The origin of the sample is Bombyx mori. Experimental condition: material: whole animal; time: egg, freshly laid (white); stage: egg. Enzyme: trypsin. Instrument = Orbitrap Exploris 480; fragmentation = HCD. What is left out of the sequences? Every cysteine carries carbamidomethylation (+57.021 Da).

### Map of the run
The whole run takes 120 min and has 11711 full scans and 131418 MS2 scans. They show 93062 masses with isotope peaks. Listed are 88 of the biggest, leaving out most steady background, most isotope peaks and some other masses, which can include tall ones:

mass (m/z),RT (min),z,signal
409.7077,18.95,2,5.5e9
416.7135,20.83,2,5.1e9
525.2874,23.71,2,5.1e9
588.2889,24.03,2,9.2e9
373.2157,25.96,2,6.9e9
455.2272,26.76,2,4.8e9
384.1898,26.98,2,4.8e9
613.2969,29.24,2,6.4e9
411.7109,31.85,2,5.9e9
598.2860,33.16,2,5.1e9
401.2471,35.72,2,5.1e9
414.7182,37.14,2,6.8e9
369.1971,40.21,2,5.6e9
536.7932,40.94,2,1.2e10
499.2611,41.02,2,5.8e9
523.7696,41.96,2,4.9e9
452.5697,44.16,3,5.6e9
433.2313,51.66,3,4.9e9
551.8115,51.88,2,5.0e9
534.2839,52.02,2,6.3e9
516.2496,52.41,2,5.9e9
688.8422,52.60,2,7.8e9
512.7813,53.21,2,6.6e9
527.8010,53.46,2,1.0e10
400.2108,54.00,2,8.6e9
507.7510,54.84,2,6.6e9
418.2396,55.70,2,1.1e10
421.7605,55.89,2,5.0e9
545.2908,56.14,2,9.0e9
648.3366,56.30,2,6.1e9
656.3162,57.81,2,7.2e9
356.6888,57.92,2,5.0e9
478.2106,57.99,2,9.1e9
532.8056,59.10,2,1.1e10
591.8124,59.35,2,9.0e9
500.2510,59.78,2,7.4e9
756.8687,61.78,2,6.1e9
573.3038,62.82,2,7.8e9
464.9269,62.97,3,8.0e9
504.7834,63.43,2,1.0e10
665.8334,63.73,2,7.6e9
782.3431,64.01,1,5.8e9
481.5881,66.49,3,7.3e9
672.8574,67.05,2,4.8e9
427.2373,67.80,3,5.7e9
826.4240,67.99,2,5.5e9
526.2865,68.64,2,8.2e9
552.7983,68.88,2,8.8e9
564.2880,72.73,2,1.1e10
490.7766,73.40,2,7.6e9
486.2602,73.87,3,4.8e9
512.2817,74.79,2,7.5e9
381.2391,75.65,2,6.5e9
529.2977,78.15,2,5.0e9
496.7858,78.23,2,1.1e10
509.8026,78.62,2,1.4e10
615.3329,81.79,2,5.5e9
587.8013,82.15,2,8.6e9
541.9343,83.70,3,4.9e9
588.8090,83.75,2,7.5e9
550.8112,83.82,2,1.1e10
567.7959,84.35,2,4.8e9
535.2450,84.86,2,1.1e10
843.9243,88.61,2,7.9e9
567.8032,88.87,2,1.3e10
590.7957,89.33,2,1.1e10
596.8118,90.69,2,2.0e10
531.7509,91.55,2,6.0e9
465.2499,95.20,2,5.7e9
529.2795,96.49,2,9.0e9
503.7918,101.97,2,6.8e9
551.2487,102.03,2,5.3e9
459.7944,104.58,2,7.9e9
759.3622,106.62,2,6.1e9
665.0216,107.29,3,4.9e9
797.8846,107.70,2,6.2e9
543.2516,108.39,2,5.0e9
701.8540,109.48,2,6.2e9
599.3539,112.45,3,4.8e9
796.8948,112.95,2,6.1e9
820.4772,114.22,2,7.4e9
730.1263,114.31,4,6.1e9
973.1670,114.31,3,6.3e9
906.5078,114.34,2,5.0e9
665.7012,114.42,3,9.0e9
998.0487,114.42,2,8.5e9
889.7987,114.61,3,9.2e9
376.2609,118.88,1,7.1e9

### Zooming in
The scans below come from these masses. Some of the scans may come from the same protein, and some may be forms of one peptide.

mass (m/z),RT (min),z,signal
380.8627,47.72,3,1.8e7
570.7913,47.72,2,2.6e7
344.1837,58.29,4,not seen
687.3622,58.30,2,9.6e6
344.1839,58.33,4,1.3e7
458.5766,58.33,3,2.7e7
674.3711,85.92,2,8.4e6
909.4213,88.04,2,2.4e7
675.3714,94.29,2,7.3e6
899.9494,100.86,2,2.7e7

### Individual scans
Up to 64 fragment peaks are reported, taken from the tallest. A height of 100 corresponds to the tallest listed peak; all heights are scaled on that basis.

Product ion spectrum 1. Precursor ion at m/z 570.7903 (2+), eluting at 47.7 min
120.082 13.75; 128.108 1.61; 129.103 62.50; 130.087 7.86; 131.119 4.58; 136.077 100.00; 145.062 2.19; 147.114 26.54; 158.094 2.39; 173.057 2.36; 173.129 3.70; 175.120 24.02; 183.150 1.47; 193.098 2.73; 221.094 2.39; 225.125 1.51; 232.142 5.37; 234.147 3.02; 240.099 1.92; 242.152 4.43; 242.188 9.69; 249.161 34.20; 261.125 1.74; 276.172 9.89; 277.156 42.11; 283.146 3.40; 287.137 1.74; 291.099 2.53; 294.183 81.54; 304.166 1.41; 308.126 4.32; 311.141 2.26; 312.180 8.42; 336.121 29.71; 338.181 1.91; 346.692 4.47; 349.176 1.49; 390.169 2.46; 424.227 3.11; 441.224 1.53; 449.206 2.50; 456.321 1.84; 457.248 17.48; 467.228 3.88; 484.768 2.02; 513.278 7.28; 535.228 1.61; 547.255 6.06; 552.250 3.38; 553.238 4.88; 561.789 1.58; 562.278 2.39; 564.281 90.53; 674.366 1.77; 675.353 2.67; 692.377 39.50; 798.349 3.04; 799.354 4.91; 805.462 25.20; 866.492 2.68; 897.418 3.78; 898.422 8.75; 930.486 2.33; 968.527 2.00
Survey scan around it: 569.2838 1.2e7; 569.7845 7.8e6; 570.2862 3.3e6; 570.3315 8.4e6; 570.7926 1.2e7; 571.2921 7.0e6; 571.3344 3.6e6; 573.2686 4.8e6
Hits:
#1 DGYLKPYER (secure, 99%)
Protein: 1,4-alpha-glucan branching enzyme (A0A8R2GAR6)
Ion assignments: imm(Y) = 136.08, y(4) = 564.28, internal YL = 277.16, y(5) = 692.38, internal YL-28 = 249.16, b(3) = 336.12, y(6) = 805.46, y(1) = 175.12, internal LK = 242.19, y(8)^2+ = 513.28, y(4)-17 = 547.26, y(5)^2+ = 346.69, a(3) = 308.13, y(3) = 467.23, internal GY-28 = 193.10, y(5)-17 = 675.35, b(4) = 449.21, internal PYE = 390.17, internal GY = 221.09, y(1)-17 = 158.09, p-17^2+ = 562.28, b(2) = 173.06, a(2) = 145.06, y(7)^2+ = 484.77, y(7) = 968.53, y(5)-17^2+ = 338.18, y(5)-18 = 674.37, internal PY = 261.13, y(2)-17 = 287.14, p-18^2+ = 561.79, y(2) = 304.17

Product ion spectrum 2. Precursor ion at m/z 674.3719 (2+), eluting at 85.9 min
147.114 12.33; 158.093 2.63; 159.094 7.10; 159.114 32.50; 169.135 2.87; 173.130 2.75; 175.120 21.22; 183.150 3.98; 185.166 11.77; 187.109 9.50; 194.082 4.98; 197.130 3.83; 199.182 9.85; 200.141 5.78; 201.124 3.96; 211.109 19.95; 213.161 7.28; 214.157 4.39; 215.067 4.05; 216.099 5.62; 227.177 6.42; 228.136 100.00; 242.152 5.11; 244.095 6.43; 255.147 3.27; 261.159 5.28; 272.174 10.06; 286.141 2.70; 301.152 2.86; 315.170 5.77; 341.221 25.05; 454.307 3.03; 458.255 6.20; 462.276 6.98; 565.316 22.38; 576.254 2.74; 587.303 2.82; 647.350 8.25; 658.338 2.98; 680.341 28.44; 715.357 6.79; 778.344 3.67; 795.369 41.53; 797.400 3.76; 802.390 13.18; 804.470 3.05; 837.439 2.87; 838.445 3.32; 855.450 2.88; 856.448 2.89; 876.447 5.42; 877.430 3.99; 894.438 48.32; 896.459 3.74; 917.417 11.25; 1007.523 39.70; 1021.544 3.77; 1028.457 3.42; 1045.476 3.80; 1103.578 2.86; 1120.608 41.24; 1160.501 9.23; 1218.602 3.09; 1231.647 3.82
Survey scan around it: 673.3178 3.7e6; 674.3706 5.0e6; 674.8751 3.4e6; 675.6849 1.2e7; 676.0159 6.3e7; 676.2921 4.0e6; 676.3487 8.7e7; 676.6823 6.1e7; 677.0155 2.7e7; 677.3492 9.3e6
Hits:
#1 VQIIVN(deam)DNLYR (secure, 99%)
Protein: 1,4-alpha-glucan branching enzyme (A0A8R2GAR6)
Ion assignments: b(2) = 228.14, y(7) = 894.44, y(6) = 795.37, y(9) = 1120.61, y(8) = 1007.52, y(5) = 680.34, b(3) = 341.22, y(4) = 565.32, y(1) = 175.12, b(2)-17 = 211.11, internal IV-28 = 185.17, internal II-28 = 199.18, internal IV = 213.16, internal II = 227.18, a(2) = 200.14, internal QI = 242.15, internal QI-28 = 214.16, y(10)-17 = 1231.65, y(6)-17 = 778.34, b(4) = 454.31, y(9)-17 = 1103.58, y(1)-17 = 158.09

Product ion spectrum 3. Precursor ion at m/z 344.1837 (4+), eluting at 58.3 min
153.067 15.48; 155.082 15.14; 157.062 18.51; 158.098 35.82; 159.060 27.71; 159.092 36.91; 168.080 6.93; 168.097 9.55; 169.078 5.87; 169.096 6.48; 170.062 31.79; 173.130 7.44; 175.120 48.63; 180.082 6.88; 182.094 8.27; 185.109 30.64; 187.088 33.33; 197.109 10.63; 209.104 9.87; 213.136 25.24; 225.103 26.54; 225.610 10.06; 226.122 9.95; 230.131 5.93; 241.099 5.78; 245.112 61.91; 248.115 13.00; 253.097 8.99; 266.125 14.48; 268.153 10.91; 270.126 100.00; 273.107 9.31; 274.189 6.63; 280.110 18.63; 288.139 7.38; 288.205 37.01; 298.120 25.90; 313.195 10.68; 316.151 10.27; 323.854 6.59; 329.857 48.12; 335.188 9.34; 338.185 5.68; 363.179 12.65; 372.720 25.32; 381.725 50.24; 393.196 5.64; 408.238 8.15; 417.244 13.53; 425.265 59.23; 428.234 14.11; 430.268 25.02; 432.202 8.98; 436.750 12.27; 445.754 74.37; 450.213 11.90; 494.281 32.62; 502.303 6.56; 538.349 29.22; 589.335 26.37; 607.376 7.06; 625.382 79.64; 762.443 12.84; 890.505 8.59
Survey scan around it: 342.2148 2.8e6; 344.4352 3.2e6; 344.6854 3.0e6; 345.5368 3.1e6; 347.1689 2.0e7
Hits:
#1 EWAPGAHSLHLR (secure, 99%)
Protein: 1,4-alpha-glucan branching enzyme (A0A8R2GAR6)
Ion assignments: y(5) = 625.38, y(8)^2+ = 445.75, y(3) = 425.27, y(6)^2+ = 381.73, y(1) = 175.12, y(9)^3+ = 329.86, y(2) = 288.21, imm(W) = 159.09, y(9)^2+ = 494.28, y(4) = 538.35, b(2)-18 = 298.12, y(6)-18^2+ = 372.72, y(3)^2+ = 213.14, internal PG = 155.08, internal GAH = 266.13, y(7)^2+ = 417.24, y(6) = 762.44, internal PGAH = 363.18, y(8)-18^2+ = 436.75, internal PGAHS = 450.21, y(5)^2+ = 313.20, internal APG = 226.12, internal AH = 209.10, y(8) = 890.51, y(3)-17 = 408.24, a(2) = 288.14, y(5)-18 = 607.38, internal HSL = 338.19

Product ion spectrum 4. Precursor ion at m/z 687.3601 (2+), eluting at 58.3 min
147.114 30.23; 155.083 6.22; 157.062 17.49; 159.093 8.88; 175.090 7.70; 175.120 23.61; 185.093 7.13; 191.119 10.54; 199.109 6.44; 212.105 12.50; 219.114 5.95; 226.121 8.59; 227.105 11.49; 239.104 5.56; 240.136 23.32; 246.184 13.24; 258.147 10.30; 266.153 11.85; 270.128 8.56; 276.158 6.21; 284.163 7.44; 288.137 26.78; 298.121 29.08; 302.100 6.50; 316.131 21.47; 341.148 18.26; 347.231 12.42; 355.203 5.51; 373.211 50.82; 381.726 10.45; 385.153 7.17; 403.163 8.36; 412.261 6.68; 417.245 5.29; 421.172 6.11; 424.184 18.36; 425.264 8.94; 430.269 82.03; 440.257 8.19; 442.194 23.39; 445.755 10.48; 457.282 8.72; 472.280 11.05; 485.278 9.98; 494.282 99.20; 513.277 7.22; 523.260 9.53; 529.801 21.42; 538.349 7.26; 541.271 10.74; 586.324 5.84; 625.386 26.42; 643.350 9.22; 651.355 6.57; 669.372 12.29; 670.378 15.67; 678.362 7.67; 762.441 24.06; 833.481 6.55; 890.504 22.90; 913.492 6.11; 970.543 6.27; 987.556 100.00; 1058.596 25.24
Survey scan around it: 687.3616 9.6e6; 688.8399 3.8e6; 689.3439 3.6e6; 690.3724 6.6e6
Same neutral mass as scan 3, at another charge and at about the same time. Shared peaks include that scan's y(4), y(5), y(6), y(6)^2+, y(7)^2+, y(8), y(8)^2+ and y(9)^2+.
Hits:
#1 EWAPGAHSLHLR (secure, 99%)
Protein: 1,4-alpha-glucan branching enzyme (A0A8R2GAR6)
Ion assignments: y(9) = 987.56, y(9)^2+ = 494.28, y(6)-17^2+ = 373.21, b(2)-18 = 298.12, a(2) = 288.14, y(5) = 625.39, y(10) = 1058.60, y(6) = 762.44, y(1) = 175.12, y(8) = 890.50, b(2) = 316.13, y(10)^2+ = 529.80, y(8)^2+ = 445.76, y(6)^2+ = 381.73, y(9)-18^2+ = 485.28, y(3) = 425.26, imm(W) = 159.09, internal APG = 226.12, p-18^2+ = 678.36, y(4) = 538.35, y(7) = 833.48, internal PG = 155.08, y(7)^2+ = 417.25

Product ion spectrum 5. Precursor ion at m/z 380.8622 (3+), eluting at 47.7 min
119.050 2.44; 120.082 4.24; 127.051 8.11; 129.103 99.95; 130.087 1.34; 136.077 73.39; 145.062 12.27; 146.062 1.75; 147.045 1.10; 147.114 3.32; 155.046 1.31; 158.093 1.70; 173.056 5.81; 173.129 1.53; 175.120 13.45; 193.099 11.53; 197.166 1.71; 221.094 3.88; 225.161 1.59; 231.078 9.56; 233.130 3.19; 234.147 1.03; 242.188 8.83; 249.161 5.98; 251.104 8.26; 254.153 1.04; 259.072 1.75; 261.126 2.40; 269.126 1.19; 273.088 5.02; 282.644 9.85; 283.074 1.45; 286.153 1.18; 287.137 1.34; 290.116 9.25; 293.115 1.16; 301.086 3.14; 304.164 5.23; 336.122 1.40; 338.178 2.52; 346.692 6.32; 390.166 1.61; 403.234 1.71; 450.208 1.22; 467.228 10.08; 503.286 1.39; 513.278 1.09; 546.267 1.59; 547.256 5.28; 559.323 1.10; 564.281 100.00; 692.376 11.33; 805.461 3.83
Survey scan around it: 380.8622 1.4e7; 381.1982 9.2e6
The same neutral mass as scan 1, at another charge and at about the same time. Shared peaks include scan 1's y(1), y(2), y(3), y(4), y(5), y(5)^2+, y(6) and y(8)^2+.
Hits:
#1 DGYLKPYER (secure, 99%)
Protein: 1,4-alpha-glucan branching enzyme (A0A8R2GAR6)
Ion assignments: y(4) = 564.28, imm(Y) = 136.08, y(1) = 175.12, a(2) = 145.06, internal GY-28 = 193.10, y(5) = 692.38, y(3) = 467.23, y(4)^2+ = 282.64, internal LK = 242.19, y(5)^2+ = 346.69, b(2) = 173.06, y(4)-17 = 547.26, y(2) = 304.16, internal GY = 221.09, y(6) = 805.46, internal PY-28 = 233.13, y(5)-17^2+ = 338.18, internal PY = 261.13, y(6)^2+ = 403.23, y(1)-17 = 158.09, internal PYE = 390.17, y(4)-18 = 546.27, b(3) = 336.12, y(2)-17 = 287.14, b(2)-18 = 155.05, y(2)-18 = 286.15, internal YE = 293.12, y(8)^2+ = 513.28

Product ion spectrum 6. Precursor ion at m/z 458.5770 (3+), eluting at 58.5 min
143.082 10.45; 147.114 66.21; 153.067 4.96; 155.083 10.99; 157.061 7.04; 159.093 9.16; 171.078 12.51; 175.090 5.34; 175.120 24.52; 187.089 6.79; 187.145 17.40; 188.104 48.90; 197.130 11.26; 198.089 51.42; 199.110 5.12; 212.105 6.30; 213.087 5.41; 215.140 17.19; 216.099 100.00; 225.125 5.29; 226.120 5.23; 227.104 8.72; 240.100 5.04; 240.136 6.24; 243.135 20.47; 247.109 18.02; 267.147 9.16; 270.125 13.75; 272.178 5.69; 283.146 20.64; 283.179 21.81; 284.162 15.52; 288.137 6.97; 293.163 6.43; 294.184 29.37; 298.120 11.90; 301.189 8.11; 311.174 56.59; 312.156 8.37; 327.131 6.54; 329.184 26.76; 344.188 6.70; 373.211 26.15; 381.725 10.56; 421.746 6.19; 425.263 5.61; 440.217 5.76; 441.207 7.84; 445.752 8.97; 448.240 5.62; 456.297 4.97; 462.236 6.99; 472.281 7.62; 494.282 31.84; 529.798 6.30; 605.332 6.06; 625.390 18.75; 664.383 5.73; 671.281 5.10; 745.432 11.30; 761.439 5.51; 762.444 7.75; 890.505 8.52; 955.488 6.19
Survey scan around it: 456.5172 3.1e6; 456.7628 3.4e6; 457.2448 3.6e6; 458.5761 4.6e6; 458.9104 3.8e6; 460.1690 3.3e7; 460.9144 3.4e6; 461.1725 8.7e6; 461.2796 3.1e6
The same neutral mass as scan 3, in a different charge state and at about the same time. The peaks in common include scan 3's y(1), y(3), y(5), y(6), y(6)^2+, y(8), y(8)^2+ and y(9)^2+.
Hits:
#1 EWAPGAHSLHLR (secure, 99%)
Protein: 1,4-alpha-glucan branching enzyme (A0A8R2GAR6)
Ion assignments: y(9)^2+ = 494.28, y(6)-17^2+ = 373.21, y(1) = 175.12, y(5) = 625.39, b(2)-18 = 298.12, y(6)^2+ = 381.73, imm(W) = 159.09, y(8)^2+ = 445.75, y(8) = 890.51, y(6) = 762.44, a(2) = 288.14, y(10)^2+ = 529.80, y(3) = 425.26

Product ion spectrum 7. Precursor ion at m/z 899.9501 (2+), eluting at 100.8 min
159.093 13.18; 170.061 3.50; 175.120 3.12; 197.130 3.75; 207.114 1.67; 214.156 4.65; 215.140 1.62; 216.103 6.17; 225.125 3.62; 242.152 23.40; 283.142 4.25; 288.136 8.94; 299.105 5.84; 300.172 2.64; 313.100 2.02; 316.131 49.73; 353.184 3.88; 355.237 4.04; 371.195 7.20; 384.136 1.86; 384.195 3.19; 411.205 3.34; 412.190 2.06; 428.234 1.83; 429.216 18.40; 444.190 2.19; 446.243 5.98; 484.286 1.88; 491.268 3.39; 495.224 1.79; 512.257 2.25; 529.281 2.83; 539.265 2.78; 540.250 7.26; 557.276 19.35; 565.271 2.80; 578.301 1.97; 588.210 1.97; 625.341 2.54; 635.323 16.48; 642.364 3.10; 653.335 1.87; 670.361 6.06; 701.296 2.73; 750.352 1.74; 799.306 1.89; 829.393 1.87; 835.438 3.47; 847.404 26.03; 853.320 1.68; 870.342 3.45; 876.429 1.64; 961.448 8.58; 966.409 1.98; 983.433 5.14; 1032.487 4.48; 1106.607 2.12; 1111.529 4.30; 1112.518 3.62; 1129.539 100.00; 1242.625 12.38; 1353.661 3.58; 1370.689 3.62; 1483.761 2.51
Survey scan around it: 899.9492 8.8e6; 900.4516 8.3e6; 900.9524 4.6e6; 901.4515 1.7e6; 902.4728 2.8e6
Hits:
#1 WEIQIPANPDGSCALK (secure, 99%)
Protein: 1,4-alpha-glucan branching enzyme (A0A8R2GAR6)
Ion assignments: y(11) = 1129.54, b(2) = 316.13, y(8) = 847.40, internal IQ = 242.15, b(4) = 557.28, b(3) = 429.22, y(6) = 635.32, imm(W) = 159.09, y(12) = 1242.63, a(2) = 288.14, y(9) = 961.45, b(4)-17 = 540.25, internal EIQ = 371.20, b(5) = 670.36, internal IQ-28 = 214.16, y(10) = 1032.49, y(11)-18 = 1111.53, internal PAN = 283.14, internal IQI = 355.24, internal EIQ-18 = 353.18, y(11)-17 = 1112.52, y(13) = 1370.69, y(13)-17 = 1353.66, y(4) = 491.27, b(3)-18 = 411.21, a(5) = 642.36, a(4) = 529.28, y(11)^2+ = 565.27, b(4)-18 = 539.27, y(14) = 1483.76, y(5) = 578.30, internal PDGSCA = 588.21, b(5)-17 = 653.34, y(8)-18 = 829.39, internal PANPD = 495.22, y(7) = 750.35

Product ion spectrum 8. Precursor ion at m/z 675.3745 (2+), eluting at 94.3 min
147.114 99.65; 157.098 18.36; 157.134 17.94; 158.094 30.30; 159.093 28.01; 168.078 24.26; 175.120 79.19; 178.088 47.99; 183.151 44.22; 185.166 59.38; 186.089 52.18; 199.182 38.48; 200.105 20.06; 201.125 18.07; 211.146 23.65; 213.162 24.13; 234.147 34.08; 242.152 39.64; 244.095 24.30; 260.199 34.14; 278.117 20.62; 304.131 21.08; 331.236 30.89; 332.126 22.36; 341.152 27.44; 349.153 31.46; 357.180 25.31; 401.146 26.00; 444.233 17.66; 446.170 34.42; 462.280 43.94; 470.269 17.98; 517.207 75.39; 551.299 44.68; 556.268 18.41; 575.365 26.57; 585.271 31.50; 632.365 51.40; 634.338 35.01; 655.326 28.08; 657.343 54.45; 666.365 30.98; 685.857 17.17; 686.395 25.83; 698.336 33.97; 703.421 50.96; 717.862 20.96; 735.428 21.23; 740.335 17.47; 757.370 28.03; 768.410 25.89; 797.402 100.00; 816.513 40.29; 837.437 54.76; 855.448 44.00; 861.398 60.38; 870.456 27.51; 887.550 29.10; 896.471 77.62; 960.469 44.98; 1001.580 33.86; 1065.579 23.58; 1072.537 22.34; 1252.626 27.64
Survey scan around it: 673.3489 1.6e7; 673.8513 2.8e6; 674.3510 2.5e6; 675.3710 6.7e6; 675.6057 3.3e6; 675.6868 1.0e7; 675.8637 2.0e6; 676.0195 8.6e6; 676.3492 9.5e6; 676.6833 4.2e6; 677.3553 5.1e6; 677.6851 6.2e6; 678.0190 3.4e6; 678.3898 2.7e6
Hits:
#1 QGYNAIQIMAIK (probable, 90%)
Protein: 1,4-alpha-glucan branching enzyme (A0A8R2GAR6)
Ion assignments: y(1) = 147.11, b(5)-17 = 517.21, b(2) = 186.09, y(6) = 703.42, y(4) = 462.28, y(7) = 816.51, b(4)-17 = 446.17, y(2) = 260.20, y(9) = 1001.58, b(3) = 349.15, p-18^2+ = 666.37, y(3) = 331.24, a(2) = 158.09, y(8) = 887.55, b(7)-18 = 757.37, b(8)-18 = 870.46, y(5) = 575.37, y(6)-17 = 686.40, b(2)-18 = 168.08, b(3)-17 = 332.13, b(10)-18 = 1072.54, internal QIMA = 444.23
Probable co-eluting peptide: IVSM(ox)HALSPIVYM(ox)NYVR/3 at m/z 675.69, with y(1) = 175.12, b(2) = 213.16, y(4) = 551.30, b(6) = 655.33, y(5) = 698.34, b(7) = 768.41, b(8) = 855.45, y(6) = 861.40, y(7) = 960.47, b(10) = 1065.58

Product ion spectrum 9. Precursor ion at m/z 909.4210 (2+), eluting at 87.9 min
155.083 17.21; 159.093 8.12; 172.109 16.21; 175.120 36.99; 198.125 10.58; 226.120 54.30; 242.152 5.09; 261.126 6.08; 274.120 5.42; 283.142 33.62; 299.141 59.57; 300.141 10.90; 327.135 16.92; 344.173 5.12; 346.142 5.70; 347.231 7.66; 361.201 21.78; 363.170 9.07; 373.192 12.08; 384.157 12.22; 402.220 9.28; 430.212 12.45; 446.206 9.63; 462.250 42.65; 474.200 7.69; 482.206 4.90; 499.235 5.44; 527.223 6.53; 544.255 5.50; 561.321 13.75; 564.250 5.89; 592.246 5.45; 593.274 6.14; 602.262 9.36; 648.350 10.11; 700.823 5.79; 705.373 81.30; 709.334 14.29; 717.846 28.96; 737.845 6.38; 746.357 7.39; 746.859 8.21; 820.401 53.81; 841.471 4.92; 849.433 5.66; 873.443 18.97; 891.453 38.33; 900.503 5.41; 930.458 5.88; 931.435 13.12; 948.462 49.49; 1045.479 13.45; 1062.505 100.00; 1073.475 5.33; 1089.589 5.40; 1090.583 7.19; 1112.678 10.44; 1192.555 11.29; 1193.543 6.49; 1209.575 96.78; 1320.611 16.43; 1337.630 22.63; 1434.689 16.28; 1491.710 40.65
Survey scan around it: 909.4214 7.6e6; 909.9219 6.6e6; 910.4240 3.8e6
Hits:
#1 YYGPQFNQDGSVTWR (secure, 99%)
Protein: 1,4-alpha-glucan branching enzyme (A0A8R2GAR6)
Ion assignments: y(9) = 1062.51, y(10) = 1209.58, y(6) = 705.37, a(2) = 299.14, internal PQ = 226.12, y(7) = 820.40, y(8) = 948.46, y(3) = 462.25, y(13) = 1491.71, y(1) = 175.12, internal GPQ = 283.14, y(12)^2+ = 717.85, y(11) = 1337.63, y(2) = 361.20, internal GP = 155.08, b(2) = 327.14, y(11)-17 = 1320.61, y(12) = 1434.69, y(12)-17^2+ = 709.33, y(4) = 561.32, y(9)-17 = 1045.48, y(8)-17 = 931.44, internal GPQF = 430.21, b(3) = 384.16, internal PQF = 373.19, y(10)-17 = 1192.56, internal PQ-28 = 198.13, y(5) = 648.35, internal YGPQ = 446.21, y(13)^2+ iso1 = 746.86, imm(W) = 159.09, y(13)^2+ = 746.36, y(13)-17^2+ = 737.85, y(8)-18 = 930.46, b(5)-17 = 592.25, y(2)-17 = 344.17

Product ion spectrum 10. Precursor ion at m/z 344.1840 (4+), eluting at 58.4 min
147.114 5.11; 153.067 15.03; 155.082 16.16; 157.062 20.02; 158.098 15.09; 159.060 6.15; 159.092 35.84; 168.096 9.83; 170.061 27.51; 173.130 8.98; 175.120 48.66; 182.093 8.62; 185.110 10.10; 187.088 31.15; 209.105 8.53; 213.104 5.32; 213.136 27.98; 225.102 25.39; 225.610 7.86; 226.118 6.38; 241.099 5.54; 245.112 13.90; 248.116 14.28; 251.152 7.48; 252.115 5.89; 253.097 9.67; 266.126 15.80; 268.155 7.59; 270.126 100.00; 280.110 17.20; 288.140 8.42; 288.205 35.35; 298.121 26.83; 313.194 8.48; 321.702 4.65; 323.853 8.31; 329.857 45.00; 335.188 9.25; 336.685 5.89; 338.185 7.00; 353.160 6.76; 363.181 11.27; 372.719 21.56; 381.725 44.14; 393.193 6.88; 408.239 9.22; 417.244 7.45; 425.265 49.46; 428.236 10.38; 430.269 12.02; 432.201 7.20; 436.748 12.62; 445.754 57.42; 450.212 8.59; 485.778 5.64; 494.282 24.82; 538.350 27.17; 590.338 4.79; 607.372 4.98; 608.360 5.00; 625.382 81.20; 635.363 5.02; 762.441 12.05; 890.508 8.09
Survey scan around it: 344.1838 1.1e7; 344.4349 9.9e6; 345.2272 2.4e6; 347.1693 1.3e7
The same precursor as scan 3 and at about the same time. Shared peaks include that scan's y(5)^2+, y(6), y(6)^2+, y(7)^2+, y(8), y(8)^2+, y(9)^2+ and y(9)^3+.
Hits:
#1 EWAPGAHSLHLR (secure, 99%)
Protein: 1,4-alpha-glucan branching enzyme (A0A8R2GAR6)
Ion assignments: y(5) = 625.38, y(8)^2+ = 445.75, y(3) = 425.27, y(1) = 175.12, y(9)^3+ = 329.86, y(6)^2+ = 381.73, imm(W) = 159.09, y(2) = 288.21, y(3)^2+ = 213.14, y(4) = 538.35, b(2)-18 = 298.12, y(9)^2+ = 494.28, y(6)-18^2+ = 372.72, internal PG = 155.08, internal GAH = 266.13, y(8)-18^2+ = 436.75, y(6) = 762.44, internal PGAH = 363.18, y(3)-17 = 408.24, internal PGAHS = 450.21, internal AH = 209.11, y(5)^2+ = 313.19, a(2) = 288.14, y(8) = 890.51, internal LH = 251.15, y(7)^2+ = 417.24, internal HSL = 338.19, internal GAHS = 353.16, internal APG = 226.12, y(5)-17 = 608.36, y(5)-18 = 607.37

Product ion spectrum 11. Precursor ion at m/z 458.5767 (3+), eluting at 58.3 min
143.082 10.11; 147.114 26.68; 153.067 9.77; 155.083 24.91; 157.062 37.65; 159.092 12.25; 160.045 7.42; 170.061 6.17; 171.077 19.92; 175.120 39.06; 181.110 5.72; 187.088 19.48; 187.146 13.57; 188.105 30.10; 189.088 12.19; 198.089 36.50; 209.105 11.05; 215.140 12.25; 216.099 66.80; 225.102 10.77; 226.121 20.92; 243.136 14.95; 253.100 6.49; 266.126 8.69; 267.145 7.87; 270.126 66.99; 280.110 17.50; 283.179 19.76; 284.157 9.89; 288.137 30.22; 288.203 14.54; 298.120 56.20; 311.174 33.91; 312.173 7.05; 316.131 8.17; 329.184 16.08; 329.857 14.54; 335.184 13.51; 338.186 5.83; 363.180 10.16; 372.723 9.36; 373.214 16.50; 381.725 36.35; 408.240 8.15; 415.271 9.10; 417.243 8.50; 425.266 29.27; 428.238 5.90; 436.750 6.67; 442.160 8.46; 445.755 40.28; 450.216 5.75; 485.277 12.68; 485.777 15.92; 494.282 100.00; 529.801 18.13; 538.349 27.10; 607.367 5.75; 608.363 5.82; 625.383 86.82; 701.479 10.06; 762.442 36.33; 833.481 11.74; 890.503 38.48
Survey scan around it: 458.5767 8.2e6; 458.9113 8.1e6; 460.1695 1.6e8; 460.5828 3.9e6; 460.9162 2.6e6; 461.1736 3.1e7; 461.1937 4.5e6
The same precursor as scan 6 and at about the same time. The peaks in common include scan 6's y(3), y(5), y(6), y(6)^2+, y(8), y(8)^2+, y(9)^2+ and y(10)^2+.
Hits:
#1 EWAPGAHSLHLR (secure, 99%)
Protein: 1,4-alpha-glucan branching enzyme (A0A8R2GAR6)
Ion assignments: y(9)^2+ = 494.28, y(5) = 625.38, b(2)-18 = 298.12, y(8)^2+ = 445.76, y(1) = 175.12, y(8) = 890.50, y(6)^2+ = 381.73, y(6) = 762.44, a(2) = 288.14, y(3) = 425.27, y(4) = 538.35, internal PG = 155.08, internal APG = 226.12, y(10)^2+ = 529.80, y(6)-17^2+ = 373.21, y(2) = 288.20, y(9)^3+ = 329.86, y(9)-18^2+ = 485.28, imm(W) = 159.09, y(7) = 833.48, internal AH = 209.11, internal HS = 225.10, internal PGAH = 363.18, y(6)-18^2+ = 372.72, internal GAH = 266.13, y(7)^2+ = 417.24, b(2) = 316.13, y(3)-17 = 408.24, y(8)-18^2+ = 436.75, internal HSL = 338.19, internal PGAHS = 450.22, y(5)-18 = 607.37, internal AH-28 = 181.11

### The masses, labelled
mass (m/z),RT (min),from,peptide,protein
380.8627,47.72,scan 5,DGYLKPYER,"1,4-alpha-glucan branching enzyme (A0A8R2GAR6)"
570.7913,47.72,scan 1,DGYLKPYER,"1,4-alpha-glucan branching enzyme (A0A8R2GAR6)"
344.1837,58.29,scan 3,EWAPGAHSLHLR,"1,4-alpha-glucan branching enzyme (A0A8R2GAR6)"
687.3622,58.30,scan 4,EWAPGAHSLHLR,"1,4-alpha-glucan branching enzyme (A0A8R2GAR6)"
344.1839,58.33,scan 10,EWAPGAHSLHLR,"1,4-alpha-glucan branching enzyme (A0A8R2GAR6)"
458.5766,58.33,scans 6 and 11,EWAPGAHSLHLR,"1,4-alpha-glucan branching enzyme (A0A8R2GAR6)"
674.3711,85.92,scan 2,VQIIVN(deam)DNLYR,"1,4-alpha-glucan branching enzyme (A0A8R2GAR6)"
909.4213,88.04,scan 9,YYGPQFNQDGSVTWR,"1,4-alpha-glucan branching enzyme (A0A8R2GAR6)"
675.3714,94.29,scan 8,QGYNAIQIMAIK,"1,4-alpha-glucan branching enzyme (A0A8R2GAR6)"
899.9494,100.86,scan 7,WEIQIPANPDGSCALK,"1,4-alpha-glucan branching enzyme (A0A8R2GAR6)"

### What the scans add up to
- Scans 1, 2, 3, 4, 5, 6, 7, 8, 9, 10 and 11: 6 peptides of 1,4-alpha-glucan branching enzyme (A0A8R2GAR6). These scans cover residues 25-33, 65-91, 112-127, 132-142 and 215-226 of its 684 residues.